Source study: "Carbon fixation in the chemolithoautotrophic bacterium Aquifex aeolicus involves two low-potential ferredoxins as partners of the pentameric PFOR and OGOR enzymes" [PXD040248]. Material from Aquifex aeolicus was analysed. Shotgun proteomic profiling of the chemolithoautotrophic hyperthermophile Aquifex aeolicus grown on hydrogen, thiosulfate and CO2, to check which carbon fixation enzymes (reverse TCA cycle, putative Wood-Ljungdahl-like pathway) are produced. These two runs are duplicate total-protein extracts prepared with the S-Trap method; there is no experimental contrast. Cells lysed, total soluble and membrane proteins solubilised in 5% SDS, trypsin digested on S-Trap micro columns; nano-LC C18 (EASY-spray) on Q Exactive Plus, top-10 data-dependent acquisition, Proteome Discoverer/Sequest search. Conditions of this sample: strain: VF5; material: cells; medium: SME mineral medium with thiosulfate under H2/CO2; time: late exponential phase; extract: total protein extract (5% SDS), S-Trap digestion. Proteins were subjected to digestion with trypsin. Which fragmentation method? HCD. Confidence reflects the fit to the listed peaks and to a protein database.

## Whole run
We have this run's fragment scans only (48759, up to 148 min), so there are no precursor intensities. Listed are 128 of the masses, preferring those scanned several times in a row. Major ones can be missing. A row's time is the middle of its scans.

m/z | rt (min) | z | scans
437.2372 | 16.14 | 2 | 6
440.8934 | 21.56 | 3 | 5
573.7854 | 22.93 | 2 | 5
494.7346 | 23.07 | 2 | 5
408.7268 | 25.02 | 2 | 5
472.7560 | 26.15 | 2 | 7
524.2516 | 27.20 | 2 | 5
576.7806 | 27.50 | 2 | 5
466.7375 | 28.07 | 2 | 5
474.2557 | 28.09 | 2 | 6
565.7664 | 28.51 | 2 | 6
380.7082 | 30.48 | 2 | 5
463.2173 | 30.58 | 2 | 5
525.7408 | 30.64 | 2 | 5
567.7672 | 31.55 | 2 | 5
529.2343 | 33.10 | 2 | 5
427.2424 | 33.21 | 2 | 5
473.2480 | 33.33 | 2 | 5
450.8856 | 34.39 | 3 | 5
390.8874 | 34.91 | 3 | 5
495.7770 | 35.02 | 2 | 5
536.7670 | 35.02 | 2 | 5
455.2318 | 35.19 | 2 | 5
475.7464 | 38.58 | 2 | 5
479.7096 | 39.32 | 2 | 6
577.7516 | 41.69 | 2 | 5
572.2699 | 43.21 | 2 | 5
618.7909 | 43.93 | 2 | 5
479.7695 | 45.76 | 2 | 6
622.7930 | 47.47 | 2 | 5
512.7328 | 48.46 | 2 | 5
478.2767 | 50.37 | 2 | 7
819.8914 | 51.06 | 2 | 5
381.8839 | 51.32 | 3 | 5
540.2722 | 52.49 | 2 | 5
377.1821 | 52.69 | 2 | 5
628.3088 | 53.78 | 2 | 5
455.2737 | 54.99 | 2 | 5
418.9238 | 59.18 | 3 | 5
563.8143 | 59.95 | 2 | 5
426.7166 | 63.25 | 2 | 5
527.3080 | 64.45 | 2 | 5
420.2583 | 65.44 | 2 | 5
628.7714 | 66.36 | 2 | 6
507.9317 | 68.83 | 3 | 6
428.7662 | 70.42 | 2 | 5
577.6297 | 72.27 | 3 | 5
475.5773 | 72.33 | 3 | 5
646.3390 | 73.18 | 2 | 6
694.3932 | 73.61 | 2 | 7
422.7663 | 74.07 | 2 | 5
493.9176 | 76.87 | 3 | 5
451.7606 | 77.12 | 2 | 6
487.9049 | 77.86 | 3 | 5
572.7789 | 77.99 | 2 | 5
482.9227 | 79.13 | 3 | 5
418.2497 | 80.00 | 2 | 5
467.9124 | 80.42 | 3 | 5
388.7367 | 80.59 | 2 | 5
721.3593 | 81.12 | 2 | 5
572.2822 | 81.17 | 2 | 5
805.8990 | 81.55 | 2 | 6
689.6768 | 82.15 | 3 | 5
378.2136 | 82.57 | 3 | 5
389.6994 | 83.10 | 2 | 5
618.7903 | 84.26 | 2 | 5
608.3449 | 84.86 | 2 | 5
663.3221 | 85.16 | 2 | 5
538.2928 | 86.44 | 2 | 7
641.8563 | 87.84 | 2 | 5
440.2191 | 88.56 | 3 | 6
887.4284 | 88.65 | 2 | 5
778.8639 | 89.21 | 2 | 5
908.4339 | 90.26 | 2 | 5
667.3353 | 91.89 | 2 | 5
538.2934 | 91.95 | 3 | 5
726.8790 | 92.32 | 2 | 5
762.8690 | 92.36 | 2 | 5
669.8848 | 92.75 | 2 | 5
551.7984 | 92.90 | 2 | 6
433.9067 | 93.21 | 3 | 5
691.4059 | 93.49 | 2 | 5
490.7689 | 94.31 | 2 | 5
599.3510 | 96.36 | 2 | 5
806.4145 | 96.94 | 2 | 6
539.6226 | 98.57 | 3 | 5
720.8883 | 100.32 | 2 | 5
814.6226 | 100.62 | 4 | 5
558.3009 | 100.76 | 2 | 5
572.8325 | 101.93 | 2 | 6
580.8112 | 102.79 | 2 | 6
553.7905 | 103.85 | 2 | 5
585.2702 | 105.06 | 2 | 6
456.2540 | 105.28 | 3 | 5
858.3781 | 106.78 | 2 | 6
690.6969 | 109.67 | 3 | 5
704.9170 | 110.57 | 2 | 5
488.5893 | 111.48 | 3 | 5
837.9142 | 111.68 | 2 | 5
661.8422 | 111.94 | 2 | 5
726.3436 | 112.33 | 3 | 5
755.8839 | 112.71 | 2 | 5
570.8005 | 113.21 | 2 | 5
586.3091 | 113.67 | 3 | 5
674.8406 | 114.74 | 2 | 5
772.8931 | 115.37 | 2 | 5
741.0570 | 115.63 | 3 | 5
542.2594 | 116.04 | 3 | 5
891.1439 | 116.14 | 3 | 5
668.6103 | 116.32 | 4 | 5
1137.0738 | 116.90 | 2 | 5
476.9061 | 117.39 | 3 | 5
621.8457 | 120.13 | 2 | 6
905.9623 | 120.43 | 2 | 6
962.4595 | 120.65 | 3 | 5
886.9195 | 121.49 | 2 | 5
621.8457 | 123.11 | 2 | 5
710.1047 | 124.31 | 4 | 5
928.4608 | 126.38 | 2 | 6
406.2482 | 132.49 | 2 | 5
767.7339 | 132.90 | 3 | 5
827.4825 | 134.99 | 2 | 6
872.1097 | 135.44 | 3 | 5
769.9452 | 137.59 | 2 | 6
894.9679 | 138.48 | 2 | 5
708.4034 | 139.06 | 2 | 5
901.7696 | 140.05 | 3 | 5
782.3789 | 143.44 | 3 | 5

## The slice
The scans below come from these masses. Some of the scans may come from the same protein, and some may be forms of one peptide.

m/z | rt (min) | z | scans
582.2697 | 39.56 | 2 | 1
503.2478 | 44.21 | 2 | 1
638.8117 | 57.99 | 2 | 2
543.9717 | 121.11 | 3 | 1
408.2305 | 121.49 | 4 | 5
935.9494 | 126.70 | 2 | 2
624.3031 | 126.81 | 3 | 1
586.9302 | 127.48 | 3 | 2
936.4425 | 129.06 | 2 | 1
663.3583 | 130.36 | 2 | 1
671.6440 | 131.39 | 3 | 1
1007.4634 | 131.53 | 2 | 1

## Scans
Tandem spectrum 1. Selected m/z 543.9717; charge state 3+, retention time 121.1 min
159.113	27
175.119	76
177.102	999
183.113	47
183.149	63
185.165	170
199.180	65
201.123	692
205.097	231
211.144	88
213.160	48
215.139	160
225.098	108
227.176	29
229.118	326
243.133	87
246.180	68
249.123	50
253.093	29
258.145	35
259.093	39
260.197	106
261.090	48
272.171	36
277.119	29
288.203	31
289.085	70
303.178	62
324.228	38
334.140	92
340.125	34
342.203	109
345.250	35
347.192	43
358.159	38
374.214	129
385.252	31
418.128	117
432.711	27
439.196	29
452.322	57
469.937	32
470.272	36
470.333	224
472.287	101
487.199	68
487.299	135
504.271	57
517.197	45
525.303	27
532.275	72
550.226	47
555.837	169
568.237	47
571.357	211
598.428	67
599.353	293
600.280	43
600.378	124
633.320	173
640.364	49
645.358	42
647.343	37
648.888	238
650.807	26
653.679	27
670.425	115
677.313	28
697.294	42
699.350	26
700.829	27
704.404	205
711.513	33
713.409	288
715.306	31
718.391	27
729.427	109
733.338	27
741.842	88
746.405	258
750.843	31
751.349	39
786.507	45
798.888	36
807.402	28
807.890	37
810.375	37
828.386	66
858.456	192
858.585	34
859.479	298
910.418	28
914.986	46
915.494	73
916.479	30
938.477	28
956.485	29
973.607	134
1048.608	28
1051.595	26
Peaks accounted for: 260.20 (y2 +LK), 470.33 (y4 +PL), 598.43 (y5 +K), 711.51 (y6 +L), 858.59 (y7 +F), 973.61 (y8 +D), 555.84 (y9²⁺ +H), 599.35 (y10²⁺ +S), 648.89 (y11²⁺ +V), 713.41 (y12²⁺ +E), 205.10 (b2 +GF), 334.14 (b3 +E), 452.32 (y4-H2O), 704.40 (y12-H2O²⁺), 177.10 (a2), 324.23 (int. PLL), 340.13 (int. SHD), 439.20 (int. VSHD)
ID: GFEVSHDFLKPLLK [0.99]

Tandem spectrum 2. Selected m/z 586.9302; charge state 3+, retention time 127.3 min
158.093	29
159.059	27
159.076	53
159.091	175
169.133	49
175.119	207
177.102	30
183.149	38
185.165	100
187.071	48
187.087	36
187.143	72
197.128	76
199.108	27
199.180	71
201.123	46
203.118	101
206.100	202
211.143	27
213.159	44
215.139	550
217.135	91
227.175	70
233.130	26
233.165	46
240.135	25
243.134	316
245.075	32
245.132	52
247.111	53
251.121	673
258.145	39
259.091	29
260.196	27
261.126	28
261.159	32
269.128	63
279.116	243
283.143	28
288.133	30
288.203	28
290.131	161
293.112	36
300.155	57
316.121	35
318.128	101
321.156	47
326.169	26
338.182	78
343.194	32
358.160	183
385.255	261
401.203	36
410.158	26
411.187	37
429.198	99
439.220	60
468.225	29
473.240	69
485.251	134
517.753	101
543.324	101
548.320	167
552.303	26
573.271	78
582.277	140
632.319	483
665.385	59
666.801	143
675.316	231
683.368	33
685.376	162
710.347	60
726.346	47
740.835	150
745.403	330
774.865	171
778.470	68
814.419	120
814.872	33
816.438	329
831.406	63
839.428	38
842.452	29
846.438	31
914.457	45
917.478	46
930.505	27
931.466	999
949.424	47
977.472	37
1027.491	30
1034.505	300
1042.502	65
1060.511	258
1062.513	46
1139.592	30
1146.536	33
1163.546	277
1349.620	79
Peaks accounted for: 175.12 (y1 +R), 288.20 (y2 +L), 385.26 (y3 +P), 548.32 (y4 +Y), 685.38 (y5 +H), 343.19 (y5²⁺), 814.42 (y6 +E), 1034.51 (y8 +GY), 517.75 (y8²⁺), 1163.55 (y9 +E), 582.28 (y9²⁺), 1349.62 (y10 +W), 675.32 (y10²⁺), 740.84 (y11²⁺ +M), 279.12 (b2 +MF), 410.16 (b3 +M), 158.09 (y1-NH3), 573.27 (y9-H2O²⁺), 666.80 (y10-NH3²⁺), 251.12 (a2), 159.09 (W immonium)
ID: MFMWEGYEHYPLR [0.99]
Apparently also in the isolation window: LEDALFFYR, 2+, precursor 587.30. Ions: 243.13 (b2), 338.18 (y2), 358.16 (b3), 429.20 (b4), 485.25 (y3), 632.32 (y4), 745.40 (y5), 816.44 (y6), 931.47 (y7), 1060.51 (y8)

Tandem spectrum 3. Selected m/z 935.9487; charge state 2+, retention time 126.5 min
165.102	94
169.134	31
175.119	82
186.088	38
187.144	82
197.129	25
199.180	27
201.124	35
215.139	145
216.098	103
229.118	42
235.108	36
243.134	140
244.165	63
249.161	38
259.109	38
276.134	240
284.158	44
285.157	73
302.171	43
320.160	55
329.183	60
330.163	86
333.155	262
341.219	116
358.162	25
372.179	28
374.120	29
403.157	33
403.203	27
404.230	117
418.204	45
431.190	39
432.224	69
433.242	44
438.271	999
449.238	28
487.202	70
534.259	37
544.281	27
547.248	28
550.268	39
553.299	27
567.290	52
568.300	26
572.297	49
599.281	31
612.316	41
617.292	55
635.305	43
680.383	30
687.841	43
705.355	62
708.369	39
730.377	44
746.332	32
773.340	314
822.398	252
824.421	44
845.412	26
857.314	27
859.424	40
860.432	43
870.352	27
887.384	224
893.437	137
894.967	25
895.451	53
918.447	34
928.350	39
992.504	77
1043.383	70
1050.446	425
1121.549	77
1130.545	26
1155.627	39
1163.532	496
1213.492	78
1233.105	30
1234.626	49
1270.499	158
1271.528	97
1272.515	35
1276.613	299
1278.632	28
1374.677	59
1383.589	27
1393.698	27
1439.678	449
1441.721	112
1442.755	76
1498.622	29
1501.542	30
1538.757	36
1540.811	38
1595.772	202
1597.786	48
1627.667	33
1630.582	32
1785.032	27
Peaks accounted for: 175.12 (y1 +R), 418.20 (y3 +NE), 547.25 (y4 +E), 773.34 (y6 +PE), 887.38 (y7 +N), 1050.45 (y8 +Y), 1163.53 (y9 +L), 1276.61 (y10 +I), 1439.68 (y11 +Y), 1538.76 (y12 +V), 1595.77 (y13 +G), 276.13 (b2 +FQ), 333.16 (b3 +G), 432.22 (b4 +V), 708.37 (b6 +YI), 870.35 (y7-NH3), 259.11 (b2-NH3), 404.23 (a4), 285.16 (int. QGV), 320.16 (int. GVY), 433.24 (int. GVYI), 553.30 (int. YILY)
ID: FQGVYILYNPEENER [0.99]

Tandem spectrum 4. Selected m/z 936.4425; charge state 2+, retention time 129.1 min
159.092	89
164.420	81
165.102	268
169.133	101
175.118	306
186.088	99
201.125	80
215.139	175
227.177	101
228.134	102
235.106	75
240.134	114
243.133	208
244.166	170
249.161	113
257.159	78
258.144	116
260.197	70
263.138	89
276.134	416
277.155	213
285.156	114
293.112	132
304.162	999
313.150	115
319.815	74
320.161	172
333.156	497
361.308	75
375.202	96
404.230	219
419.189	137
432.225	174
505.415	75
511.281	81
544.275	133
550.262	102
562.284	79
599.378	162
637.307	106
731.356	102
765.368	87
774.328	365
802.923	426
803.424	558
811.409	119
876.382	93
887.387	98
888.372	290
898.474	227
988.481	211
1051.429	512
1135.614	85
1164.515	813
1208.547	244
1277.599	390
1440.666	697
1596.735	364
Against scan 3, the neutral mass is about 0.99 Da heavier. Shared peaks include scan 3's b2, b3, b4 and y1. Moved by the same mass: scan 3's y3 to 419.19, y6 to 774.33, y7 to 888.37, y8 to 1051.43, y9 to 1164.52.
Peaks accounted for: 175.12 (y1 +R), 304.16 (y2 +E), 419.19 (y3 +N[+0.9840]), 774.33 (y6 +PEE), 888.37 (y7 +N), 1051.43 (y8 +Y), 1164.52 (y9 +L), 1277.60 (y10 +I), 1440.67 (y11 +Y), 276.13 (b2 +FQ), 333.16 (b3 +G), 432.23 (b4 +V), 404.23 (a4), 186.09 (int. QG), 227.18 (int. IL), 249.16 (int. YI-CO), 263.14 (int. VY), 277.16 (int. YI), 285.16 (int. QGV), 320.16 (int. GVY)
ID: FQGVYILYNPEEN[+0.9840]ER [0.99]

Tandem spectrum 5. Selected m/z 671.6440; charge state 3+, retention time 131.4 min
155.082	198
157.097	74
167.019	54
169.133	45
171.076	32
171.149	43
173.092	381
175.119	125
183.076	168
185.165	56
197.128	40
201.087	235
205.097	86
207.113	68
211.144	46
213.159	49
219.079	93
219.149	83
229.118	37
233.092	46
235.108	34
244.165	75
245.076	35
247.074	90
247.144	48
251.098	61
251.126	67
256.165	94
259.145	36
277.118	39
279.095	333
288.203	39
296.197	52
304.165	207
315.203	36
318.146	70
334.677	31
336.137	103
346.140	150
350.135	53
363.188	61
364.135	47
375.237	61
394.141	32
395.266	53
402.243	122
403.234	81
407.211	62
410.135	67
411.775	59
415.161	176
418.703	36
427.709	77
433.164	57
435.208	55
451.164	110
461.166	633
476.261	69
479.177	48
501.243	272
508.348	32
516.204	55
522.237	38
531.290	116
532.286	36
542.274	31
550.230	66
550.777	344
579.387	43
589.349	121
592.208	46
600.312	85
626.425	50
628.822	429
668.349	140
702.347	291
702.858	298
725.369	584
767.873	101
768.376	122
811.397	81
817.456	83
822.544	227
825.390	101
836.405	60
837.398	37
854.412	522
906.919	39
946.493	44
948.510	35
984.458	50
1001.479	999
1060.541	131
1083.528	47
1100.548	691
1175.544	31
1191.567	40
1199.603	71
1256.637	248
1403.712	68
Peaks accounted for: 175.12 (y1 +R), 288.20 (y2 +L), 402.24 (y3 +N), 531.29 (y4 +E), 668.35 (y5 +H), 334.68 (y5²⁺), 725.37 (y6 +G), 363.19 (y6²⁺), 854.41 (y7 +E), 427.71 (y7²⁺), 1001.48 (y8 +F), 501.24 (y8²⁺), 1100.55 (y9 +V), 550.78 (y9²⁺), 600.31 (y10²⁺ +V), 1256.64 (y11 +G), 628.82 (y11²⁺), 1403.71 (y12 +F), 767.87 (y13²⁺ +M), 825.39 (y14²⁺ +D), 906.92 (y15²⁺ +Y), 201.09 (b2 +EA), 479.18 (b4 +YD), 836.41 (y7-H2O), 418.70 (y7-H2O²⁺), 984.46 (y8-NH3), 1083.53 (y9-NH3), 183.08 (b2-H2O), 346.14 (b3-H2O), 461.17 (b4-H2O), 592.21 (b5-H2O), 173.09 (a2), 157.10 (int. GV), 205.10 (int. FG), 207.11 (int. AY-CO), 219.08 (int. DM-CO), 219.15 (int. VF-CO), 235.11 (int. AY), 247.07 (int. DM), 247.14 (int. VF), 256.17 (int. GVV), 277.12 (int. FE), 279.10 (int. YD), 304.17 (int. FGV), 336.14 (int. MFG), 350.14 (int. AYD), 394.14 (int. DMF), 403.23 (int. FGVV), 410.14 (int. YDM), 435.21 (int. MFGV), 451.16 (int. DMFG), 768.38 (y13²⁺ iso1)
ID: EAYDMFGVVFEGHENLR [0.99]
Apparently also in the isolation window: HGPIALIDENMPVVVIAPK, 3+, precursor 671.71. Ions: 244.17 (y2), 315.20 (y3), 476.26 (b5), 589.35 (b6), 626.43 (y6), 817.46 (b8), 822.54 (y8), 946.49 (b9), 1060.54 (b10)

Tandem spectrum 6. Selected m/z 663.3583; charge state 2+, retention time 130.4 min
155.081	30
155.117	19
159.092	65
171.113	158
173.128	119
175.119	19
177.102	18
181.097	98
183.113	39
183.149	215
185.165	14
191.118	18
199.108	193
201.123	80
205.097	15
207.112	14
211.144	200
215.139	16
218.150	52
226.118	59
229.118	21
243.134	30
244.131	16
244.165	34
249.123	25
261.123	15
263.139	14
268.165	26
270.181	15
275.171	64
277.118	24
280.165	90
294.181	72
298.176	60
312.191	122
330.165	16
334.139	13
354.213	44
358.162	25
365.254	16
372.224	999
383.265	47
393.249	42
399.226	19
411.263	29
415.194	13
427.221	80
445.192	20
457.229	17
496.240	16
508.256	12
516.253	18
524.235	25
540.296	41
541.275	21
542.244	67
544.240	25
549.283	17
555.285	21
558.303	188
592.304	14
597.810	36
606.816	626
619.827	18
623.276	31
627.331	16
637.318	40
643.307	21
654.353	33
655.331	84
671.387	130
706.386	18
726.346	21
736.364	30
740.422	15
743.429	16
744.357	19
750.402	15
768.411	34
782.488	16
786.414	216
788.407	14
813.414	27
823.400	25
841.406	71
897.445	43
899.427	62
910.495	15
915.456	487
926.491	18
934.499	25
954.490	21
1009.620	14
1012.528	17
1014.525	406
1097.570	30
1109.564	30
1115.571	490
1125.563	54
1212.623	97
Peaks accounted for: 218.15 (y2 +AK), 275.17 (y3 +G), 372.22 (y4 +P), 558.30 (y5 +W), 671.39 (y6 +L), 786.41 (y7 +D), 915.46 (y8 +E), 1014.53 (y9 +V), 1115.57 (y10 +T), 1212.62 (y11 +P), 606.82 (y11²⁺), 211.14 (b2 +LP), 312.19 (b3 +T), 411.26 (b4 +V), 655.33 (b6 +ED), 768.41 (b7 +L), 954.49 (b8 +W), 201.12 (y2-NH3), 354.21 (y4-H2O), 541.28 (y5-NH3), 897.45 (y8-H2O), 1097.57 (y10-H2O), 549.28 (y10-H2O²⁺), 597.81 (y11-H2O²⁺), 294.18 (b3-H2O), 393.25 (b4-H2O), 637.32 (b6-H2O), 750.40 (b7-H2O), 183.15 (a2), 383.27 (a4), 627.33 (a6), 740.42 (a7), 926.49 (a8), 654.35 (precursor-H2O²⁺), 155.08 (int. PG), 171.11 (int. PT-CO), 181.10 (int. PT-H2O), 199.11 (int. PT), 226.12 (int. PGA), 229.12 (int. VE), 280.17 (int. PTV-H2O), 298.18 (int. PTV), 330.17 (int. TVE), 358.16 (int. EDL), 415.19 (int. DLW), 427.22 (int. PTVE), 445.19 (int. TVED), 457.23 (int. VEDL), 542.24 (int. PTVED), 544.24 (int. EDLW), 159.09 (W immonium)
ID: LPTVEDLWPGAK [0.99]

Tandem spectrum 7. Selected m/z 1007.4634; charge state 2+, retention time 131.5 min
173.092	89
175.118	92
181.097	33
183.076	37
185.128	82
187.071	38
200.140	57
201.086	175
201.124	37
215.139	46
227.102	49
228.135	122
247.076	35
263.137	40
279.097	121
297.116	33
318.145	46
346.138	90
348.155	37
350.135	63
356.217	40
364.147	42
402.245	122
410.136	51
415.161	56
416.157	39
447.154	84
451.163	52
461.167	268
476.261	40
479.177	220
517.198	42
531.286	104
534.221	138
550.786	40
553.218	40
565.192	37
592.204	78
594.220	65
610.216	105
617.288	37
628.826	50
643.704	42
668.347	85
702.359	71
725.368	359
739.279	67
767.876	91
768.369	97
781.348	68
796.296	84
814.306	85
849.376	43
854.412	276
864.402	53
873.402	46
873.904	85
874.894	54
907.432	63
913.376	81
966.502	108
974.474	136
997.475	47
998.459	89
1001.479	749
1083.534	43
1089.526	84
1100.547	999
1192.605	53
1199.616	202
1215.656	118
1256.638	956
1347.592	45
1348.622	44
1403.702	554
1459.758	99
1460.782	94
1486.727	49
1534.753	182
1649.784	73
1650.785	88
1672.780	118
Peaks accounted for: 175.12 (y1 +R), 402.25 (y3 +NL), 531.29 (y4 +E), 668.35 (y5 +H), 725.37 (y6 +G), 854.41 (y7 +E), 1001.48 (y8 +F), 1100.55 (y9 +V), 1199.62 (y10 +V), 1256.64 (y11 +G), 628.83 (y11²⁺), 1403.70 (y12 +F), 702.36 (y12²⁺), 1534.75 (y13 +M), 767.88 (y13²⁺), 1649.78 (y14 +D), 201.09 (b2 +EA), 364.15 (b3 +Y), 479.18 (b4 +D), 610.22 (b5 +M), 814.31 (b7 +FG), 913.38 (b8 +V), 183.08 (b2-H2O), 346.14 (b3-H2O), 461.17 (b4-H2O), 592.20 (b5-H2O), 739.28 (b6-H2O), 796.30 (b7-H2O), 173.09 (a2), 187.07 (int. EG), 200.14 (int. NL-CO), 228.14 (int. NL), 247.08 (int. DM), 279.10 (int. YD), 350.14 (int. AYD), 410.14 (int. YDM), 451.16 (int. DMFG), 1650.79 (y14 iso1)
ID: EAYDMFGVVFEGHENLR as its M+1 isotope [0.99]

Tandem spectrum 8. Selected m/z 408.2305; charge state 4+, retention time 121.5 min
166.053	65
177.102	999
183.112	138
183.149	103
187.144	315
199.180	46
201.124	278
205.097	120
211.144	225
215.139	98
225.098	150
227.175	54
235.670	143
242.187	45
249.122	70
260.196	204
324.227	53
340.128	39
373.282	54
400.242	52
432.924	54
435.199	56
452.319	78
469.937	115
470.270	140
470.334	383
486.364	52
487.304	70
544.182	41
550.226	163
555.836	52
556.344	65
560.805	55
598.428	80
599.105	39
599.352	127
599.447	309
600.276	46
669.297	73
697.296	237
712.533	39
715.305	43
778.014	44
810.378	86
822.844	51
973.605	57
The same neutral mass as scan 1, in a different charge state and at about the same time. The peaks in common include scan 1's b2, y2, y4, y5, y8, y9²⁺ and y10²⁺.
Peaks accounted for: 260.20 (y2 +LK), 373.28 (y3 +L), 187.14 (y3²⁺), 470.33 (y4 +P), 235.67 (y4²⁺), 598.43 (y5 +K), 973.61 (y8 +DFL), 487.30 (y8²⁺), 555.84 (y9²⁺ +H), 599.35 (y10²⁺ +S), 432.92 (y11³⁺ +V), 205.10 (b2 +GF), 242.19 (y2-H2O), 452.32 (y4-H2O), 177.10 (a2), 183.15 (int. PL-CO), 199.18 (int. LL-CO), 211.14 (int. PL), 225.10 (int. SH), 227.18 (int. LL), 324.23 (int. PLL)
ID: GFEVSHDFLKPLLK [0.99]

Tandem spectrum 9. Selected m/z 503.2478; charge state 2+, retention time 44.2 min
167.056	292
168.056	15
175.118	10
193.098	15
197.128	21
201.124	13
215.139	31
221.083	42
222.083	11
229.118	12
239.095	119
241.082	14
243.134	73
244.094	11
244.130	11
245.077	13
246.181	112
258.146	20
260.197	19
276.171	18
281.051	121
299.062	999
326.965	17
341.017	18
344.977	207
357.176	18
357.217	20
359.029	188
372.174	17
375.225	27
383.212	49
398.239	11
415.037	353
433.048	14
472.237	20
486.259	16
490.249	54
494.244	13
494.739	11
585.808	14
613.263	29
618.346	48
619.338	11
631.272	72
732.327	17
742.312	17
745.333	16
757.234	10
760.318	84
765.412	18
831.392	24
Peaks accounted for: 246.18 (y2 +VK), 375.23 (y3 +E), 490.25 (y4 +D), 618.35 (y5 +K), 765.41 (y6 +F), 383.21 (y6²⁺), 241.08 (b2 +[-17.0265]-QE), 631.27 (b5 +FKD), 760.32 (b6 +E), 357.22 (y3-H2O), 472.24 (y4-H2O), 613.26 (b5-H2O), 742.31 (b6-H2O), 494.24 (precursor-H2O²⁺), 494.74 (precursor-NH3²⁺)
ID: [-17.0265]-QEFKDEVK [0.99]

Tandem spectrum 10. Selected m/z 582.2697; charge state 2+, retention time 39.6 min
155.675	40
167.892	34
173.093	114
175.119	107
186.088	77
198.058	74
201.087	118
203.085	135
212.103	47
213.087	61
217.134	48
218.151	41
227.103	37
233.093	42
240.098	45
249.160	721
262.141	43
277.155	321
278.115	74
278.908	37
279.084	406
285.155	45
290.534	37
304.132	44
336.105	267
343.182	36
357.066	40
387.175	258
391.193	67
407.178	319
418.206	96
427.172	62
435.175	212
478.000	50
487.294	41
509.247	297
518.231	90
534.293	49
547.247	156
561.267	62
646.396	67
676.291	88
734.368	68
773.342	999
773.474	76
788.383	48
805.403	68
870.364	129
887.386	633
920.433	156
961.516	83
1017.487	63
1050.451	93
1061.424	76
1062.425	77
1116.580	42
Against scan 3, the neutral mass is about 707.36 Da lighter. The peaks in common include scan 3's y1, y3, y4, y6, y7 and y8.
Peaks accounted for: 175.12 (y1 +R), 418.21 (y3 +NE), 547.25 (y4 +E), 676.29 (y5 +E), 773.34 (y6 +P), 387.18 (y6²⁺), 887.39 (y7 +N), 1050.45 (y8 +Y), 277.16 (b2 +LY), 391.19 (b3 +N), 870.36 (y7-NH3), 249.16 (a2), 212.10 (int. NP), 227.10 (int. PE), 278.12 (int. YN)
ID: LYNPEENER [0.99]

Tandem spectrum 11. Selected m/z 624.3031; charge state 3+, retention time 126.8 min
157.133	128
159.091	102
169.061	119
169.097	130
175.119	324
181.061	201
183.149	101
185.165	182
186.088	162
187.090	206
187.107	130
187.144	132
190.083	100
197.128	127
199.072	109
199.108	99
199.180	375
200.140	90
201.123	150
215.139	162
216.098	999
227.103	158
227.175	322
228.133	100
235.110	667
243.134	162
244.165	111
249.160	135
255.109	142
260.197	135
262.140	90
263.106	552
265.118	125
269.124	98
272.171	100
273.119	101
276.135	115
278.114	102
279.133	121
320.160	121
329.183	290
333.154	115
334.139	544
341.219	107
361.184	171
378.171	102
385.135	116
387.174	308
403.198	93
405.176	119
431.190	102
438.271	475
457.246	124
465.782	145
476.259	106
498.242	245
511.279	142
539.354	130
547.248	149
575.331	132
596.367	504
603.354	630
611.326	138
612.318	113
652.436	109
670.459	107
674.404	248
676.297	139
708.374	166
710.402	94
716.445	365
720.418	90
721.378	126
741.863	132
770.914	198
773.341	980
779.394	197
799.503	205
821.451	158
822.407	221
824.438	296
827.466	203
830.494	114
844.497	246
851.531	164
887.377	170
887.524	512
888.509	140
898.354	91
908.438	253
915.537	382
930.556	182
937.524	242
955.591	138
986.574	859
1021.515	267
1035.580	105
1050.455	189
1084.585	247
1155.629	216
Same neutral mass as scan 3, in a different charge state and at about the same time. Shared peaks include scan 3's b2, b3, b6, y1, y4, y6, y7 and y8.
Peaks accounted for: 175.12 (y1 +R), 547.25 (y4 +ENE), 676.30 (y5 +E), 773.34 (y6 +P), 387.17 (y6²⁺), 887.38 (y7 +N), 1050.46 (y8 +Y), 276.14 (b2 +FQ), 333.15 (b3 +G), 708.37 (b6 +VYI), 821.45 (b7 +L), 265.12 (y4-H2O²⁺), 378.17 (y6-H2O²⁺)
ID: FQGVYILYNPEENER [0.90]
Apparently also in the isolation window: DFAAQLPM[+15.9949]VLK, 2+, precursor 624.84. Ions: 260.20 (y2), 334.14 (b3), 405.18 (b4), 603.35 (y5), 844.50 (y7), 915.54 (y8), 986.57 (y9)

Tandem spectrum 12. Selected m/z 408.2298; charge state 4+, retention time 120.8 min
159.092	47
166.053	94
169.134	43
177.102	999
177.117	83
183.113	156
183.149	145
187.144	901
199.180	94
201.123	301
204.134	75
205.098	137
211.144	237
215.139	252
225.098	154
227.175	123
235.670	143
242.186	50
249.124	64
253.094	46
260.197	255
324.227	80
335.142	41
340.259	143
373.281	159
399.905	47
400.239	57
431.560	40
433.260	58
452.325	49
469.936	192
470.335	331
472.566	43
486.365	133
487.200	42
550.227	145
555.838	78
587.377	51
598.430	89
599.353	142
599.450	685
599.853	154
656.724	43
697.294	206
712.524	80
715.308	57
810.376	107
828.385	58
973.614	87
Same precursor as scan 8. Shared peaks include that scan's y3, y3²⁺, y4, y4²⁺, y5, y8, y9²⁺ and y10²⁺.
Peaks accounted for: 260.20 (y2 +LK), 373.28 (y3 +L), 187.14 (y3²⁺), 470.34 (y4 +P), 235.67 (y4²⁺), 598.43 (y5 +K), 973.61 (y8 +DFL), 555.84 (y9²⁺ +H), 599.35 (y10²⁺ +S), 399.91 (y10³⁺), 205.10 (b2 +GF), 242.19 (y2-H2O), 452.33 (y4-H2O), 177.10 (a2), 183.15 (int. PL-CO), 199.18 (int. LL-CO), 211.14 (int. PL), 225.10 (int. SH), 227.18 (int. LL), 253.09 (int. HD), 324.23 (int. PLL), 400.24 (y10³⁺ iso1), 599.85 (y10²⁺ iso1)
ID: GFEVSHDFLKPLLK [0.99]

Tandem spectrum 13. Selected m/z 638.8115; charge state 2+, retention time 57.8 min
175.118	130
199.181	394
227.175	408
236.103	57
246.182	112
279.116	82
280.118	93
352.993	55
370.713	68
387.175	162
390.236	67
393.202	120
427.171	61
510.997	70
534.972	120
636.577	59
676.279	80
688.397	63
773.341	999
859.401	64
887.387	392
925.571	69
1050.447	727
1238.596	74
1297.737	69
Relative to scan 10, the neutral mass is about 113.08 Da heavier. Shared peaks include scan 10's y1, y6, y6²⁺, y7 and y8. Shifted by that mass: scan 10's b2 to 390.24 (b3 here).
Peaks accounted for: 175.12 (y1 +R), 773.34 (y6), 387.18 (y6²⁺), 887.39 (y7 +N), 1050.45 (y8 +Y), 227.18 (b2 +IL), 390.24 (b3 +Y), 199.18 (a2)
ID: ILYNPEENER [0.99]

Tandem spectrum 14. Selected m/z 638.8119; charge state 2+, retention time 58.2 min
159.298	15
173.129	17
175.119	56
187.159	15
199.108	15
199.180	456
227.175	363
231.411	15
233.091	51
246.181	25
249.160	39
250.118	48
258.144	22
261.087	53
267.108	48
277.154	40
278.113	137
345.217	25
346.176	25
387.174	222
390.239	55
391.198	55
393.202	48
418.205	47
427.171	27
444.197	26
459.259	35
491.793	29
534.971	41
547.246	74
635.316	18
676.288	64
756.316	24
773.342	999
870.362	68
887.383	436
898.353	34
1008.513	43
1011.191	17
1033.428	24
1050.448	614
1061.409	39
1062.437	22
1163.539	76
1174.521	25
Same precursor as scan 13 and at about the same time. Shared peaks include that scan's b2, b3, y1, y6, y6²⁺, y7 and y8.
Peaks accounted for: 175.12 (y1 +R), 418.21 (y3 +NE), 547.25 (y4 +E), 676.29 (y5 +E), 773.34 (y6 +P), 387.17 (y6²⁺), 887.38 (y7 +N), 444.20 (y7²⁺), 1050.45 (y8 +Y), 1163.54 (y9 +L), 227.18 (b2 +IL), 390.24 (b3 +Y), 756.32 (y6-NH3), 870.36 (y7-NH3), 1033.43 (y8-NH3), 199.18 (a2), 249.16 (int. LY-CO), 250.12 (int. YN-CO), 277.15 (int. LY), 278.11 (int. YN), 391.20 (int. LYN)
ID: ILYNPEENER [0.99]

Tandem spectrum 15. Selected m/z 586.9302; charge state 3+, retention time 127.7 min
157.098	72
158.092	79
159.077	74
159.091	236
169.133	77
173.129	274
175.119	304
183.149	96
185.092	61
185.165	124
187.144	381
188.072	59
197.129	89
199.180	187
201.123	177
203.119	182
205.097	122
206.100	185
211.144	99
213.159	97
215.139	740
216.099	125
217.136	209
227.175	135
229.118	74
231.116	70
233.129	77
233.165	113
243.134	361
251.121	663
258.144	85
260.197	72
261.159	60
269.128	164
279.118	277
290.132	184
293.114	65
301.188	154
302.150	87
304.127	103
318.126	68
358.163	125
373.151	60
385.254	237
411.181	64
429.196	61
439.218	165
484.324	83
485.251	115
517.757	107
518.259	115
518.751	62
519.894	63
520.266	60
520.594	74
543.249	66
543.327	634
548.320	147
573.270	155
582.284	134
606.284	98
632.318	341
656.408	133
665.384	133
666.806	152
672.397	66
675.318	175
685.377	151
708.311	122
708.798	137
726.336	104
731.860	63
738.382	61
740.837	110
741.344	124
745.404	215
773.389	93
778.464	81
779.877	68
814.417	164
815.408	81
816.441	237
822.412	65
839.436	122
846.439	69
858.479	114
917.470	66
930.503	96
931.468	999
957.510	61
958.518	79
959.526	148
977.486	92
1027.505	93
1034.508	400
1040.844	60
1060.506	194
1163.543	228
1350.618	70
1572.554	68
The same precursor as scan 2 and at about the same time. The peaks in common include scan 2's y5, y6, y8, y8²⁺, y9, y9²⁺, y10²⁺ and y11²⁺.
Peaks accounted for: 175.12 (y1 +R), 385.25 (y3 +PL), 548.32 (y4 +Y), 685.38 (y5 +H), 814.42 (y6 +E), 977.49 (y7 +Y), 1034.51 (y8 +G), 517.76 (y8²⁺), 1163.54 (y9 +E), 582.28 (y9²⁺), 675.32 (y10²⁺ +W), 740.84 (y11²⁺ +M), 543.25 (y12³⁺ +F), 279.12 (b2 +MF), 158.09 (y1-NH3), 573.27 (y9-H2O²⁺), 666.81 (y10-NH3²⁺), 251.12 (a2), 373.15 (int. WEG), 159.09 (W immonium), 518.26 (y8²⁺ iso1), 741.34 (y11²⁺ iso1)
ID: MFMWEGYEHYPLR [0.99]

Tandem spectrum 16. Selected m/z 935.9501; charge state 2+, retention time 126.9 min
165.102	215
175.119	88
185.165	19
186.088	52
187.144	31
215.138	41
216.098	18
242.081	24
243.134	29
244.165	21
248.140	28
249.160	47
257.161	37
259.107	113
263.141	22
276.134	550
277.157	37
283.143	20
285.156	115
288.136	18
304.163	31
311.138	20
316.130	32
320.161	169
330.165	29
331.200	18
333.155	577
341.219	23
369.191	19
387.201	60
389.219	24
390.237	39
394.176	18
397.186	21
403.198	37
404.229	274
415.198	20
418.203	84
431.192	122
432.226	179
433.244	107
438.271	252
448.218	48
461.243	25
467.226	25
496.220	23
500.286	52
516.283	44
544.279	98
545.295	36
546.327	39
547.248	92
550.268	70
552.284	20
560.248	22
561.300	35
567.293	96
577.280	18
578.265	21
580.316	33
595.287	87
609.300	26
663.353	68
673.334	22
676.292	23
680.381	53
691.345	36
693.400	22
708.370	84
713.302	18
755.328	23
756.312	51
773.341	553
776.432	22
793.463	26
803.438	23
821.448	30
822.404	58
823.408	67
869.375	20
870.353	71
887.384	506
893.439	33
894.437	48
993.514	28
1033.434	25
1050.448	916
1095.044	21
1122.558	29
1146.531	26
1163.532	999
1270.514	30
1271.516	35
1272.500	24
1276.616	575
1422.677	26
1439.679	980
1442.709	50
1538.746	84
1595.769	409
The same neutral mass as scan 11, at another charge and at about the same time. Recurring here: scan 11's b6, b7, y1, y4, y5, y6, y7 and y8.
Peaks accounted for: 175.12 (y1 +R), 304.16 (y2 +E), 418.20 (y3 +N), 547.25 (y4 +E), 676.29 (y5 +E), 773.34 (y6 +P), 887.38 (y7 +N), 1050.45 (y8 +Y), 1163.53 (y9 +L), 1276.62 (y10 +I), 1439.68 (y11 +Y), 1538.75 (y12 +V), 1595.77 (y13 +G), 276.13 (b2 +FQ), 333.16 (b3 +G), 432.23 (b4 +V), 595.29 (b5 +Y), 708.37 (b6 +I), 821.45 (b7 +L), 755.33 (y6-H2O), 756.31 (y6-NH3), 869.38 (y7-H2O), 870.35 (y7-NH3), 259.11 (b2-NH3), 316.13 (b3-NH3), 415.20 (b4-NH3), 577.28 (b5-H2O), 578.27 (b5-NH3), 691.35 (b6-NH3), 803.44 (b7-H2O), 248.14 (a2), 404.23 (a4), 567.29 (a5), 793.46 (a7), 186.09 (int. QG), 249.16 (int. YI-CO), 263.14 (int. VY), 277.16 (int. YI), 285.16 (int. QGV), 320.16 (int. GVY), 390.24 (int. YIL), 433.24 (int. GVYI), 448.22 (int. QGVY)
ID: FQGVYILYNPEENER [0.99]

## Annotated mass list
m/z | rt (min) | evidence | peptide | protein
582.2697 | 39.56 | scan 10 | LYNPEENER | nuoC2
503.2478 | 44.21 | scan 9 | [-17.0265]-QEFKDEVK | nuoC2
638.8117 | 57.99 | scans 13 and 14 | ILYNPEENER | nuoC2
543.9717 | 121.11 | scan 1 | GFEVSHDFLKPLLK | nuoC2
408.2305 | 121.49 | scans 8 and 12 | GFEVSHDFLKPLLK | nuoC2
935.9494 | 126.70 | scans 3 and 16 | FQGVYILYNPEENER | nuoC2
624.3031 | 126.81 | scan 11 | FQGVYILYNPEENER | nuoC2
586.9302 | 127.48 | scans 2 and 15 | MFMWEGYEHYPLR | nuoC2
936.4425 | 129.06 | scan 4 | FQGVYILYNPEEN[+0.9840]ER | nuoC2
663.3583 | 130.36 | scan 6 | LPTVEDLWPGAK | nuoC2
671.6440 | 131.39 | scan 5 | EAYDMFGVVFEGHENLR | nuoC2
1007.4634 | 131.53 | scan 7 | EAYDMFGVVFEGHENLR as its M+1 isotope | nuoC2

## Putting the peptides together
- Scans 1, 2, 3, 4, 5, 6, 7, 8, 9, 10, 11, 12, 13, 14, 15 and 16: 8 peptides of NADH-quinone oxidoreductase subunit C/D 2 (nuoC2, O67335). These scans cover residues 14-21, 30-43, 69-83, 95-106, 111-127 and 129-141 of its 586 residues.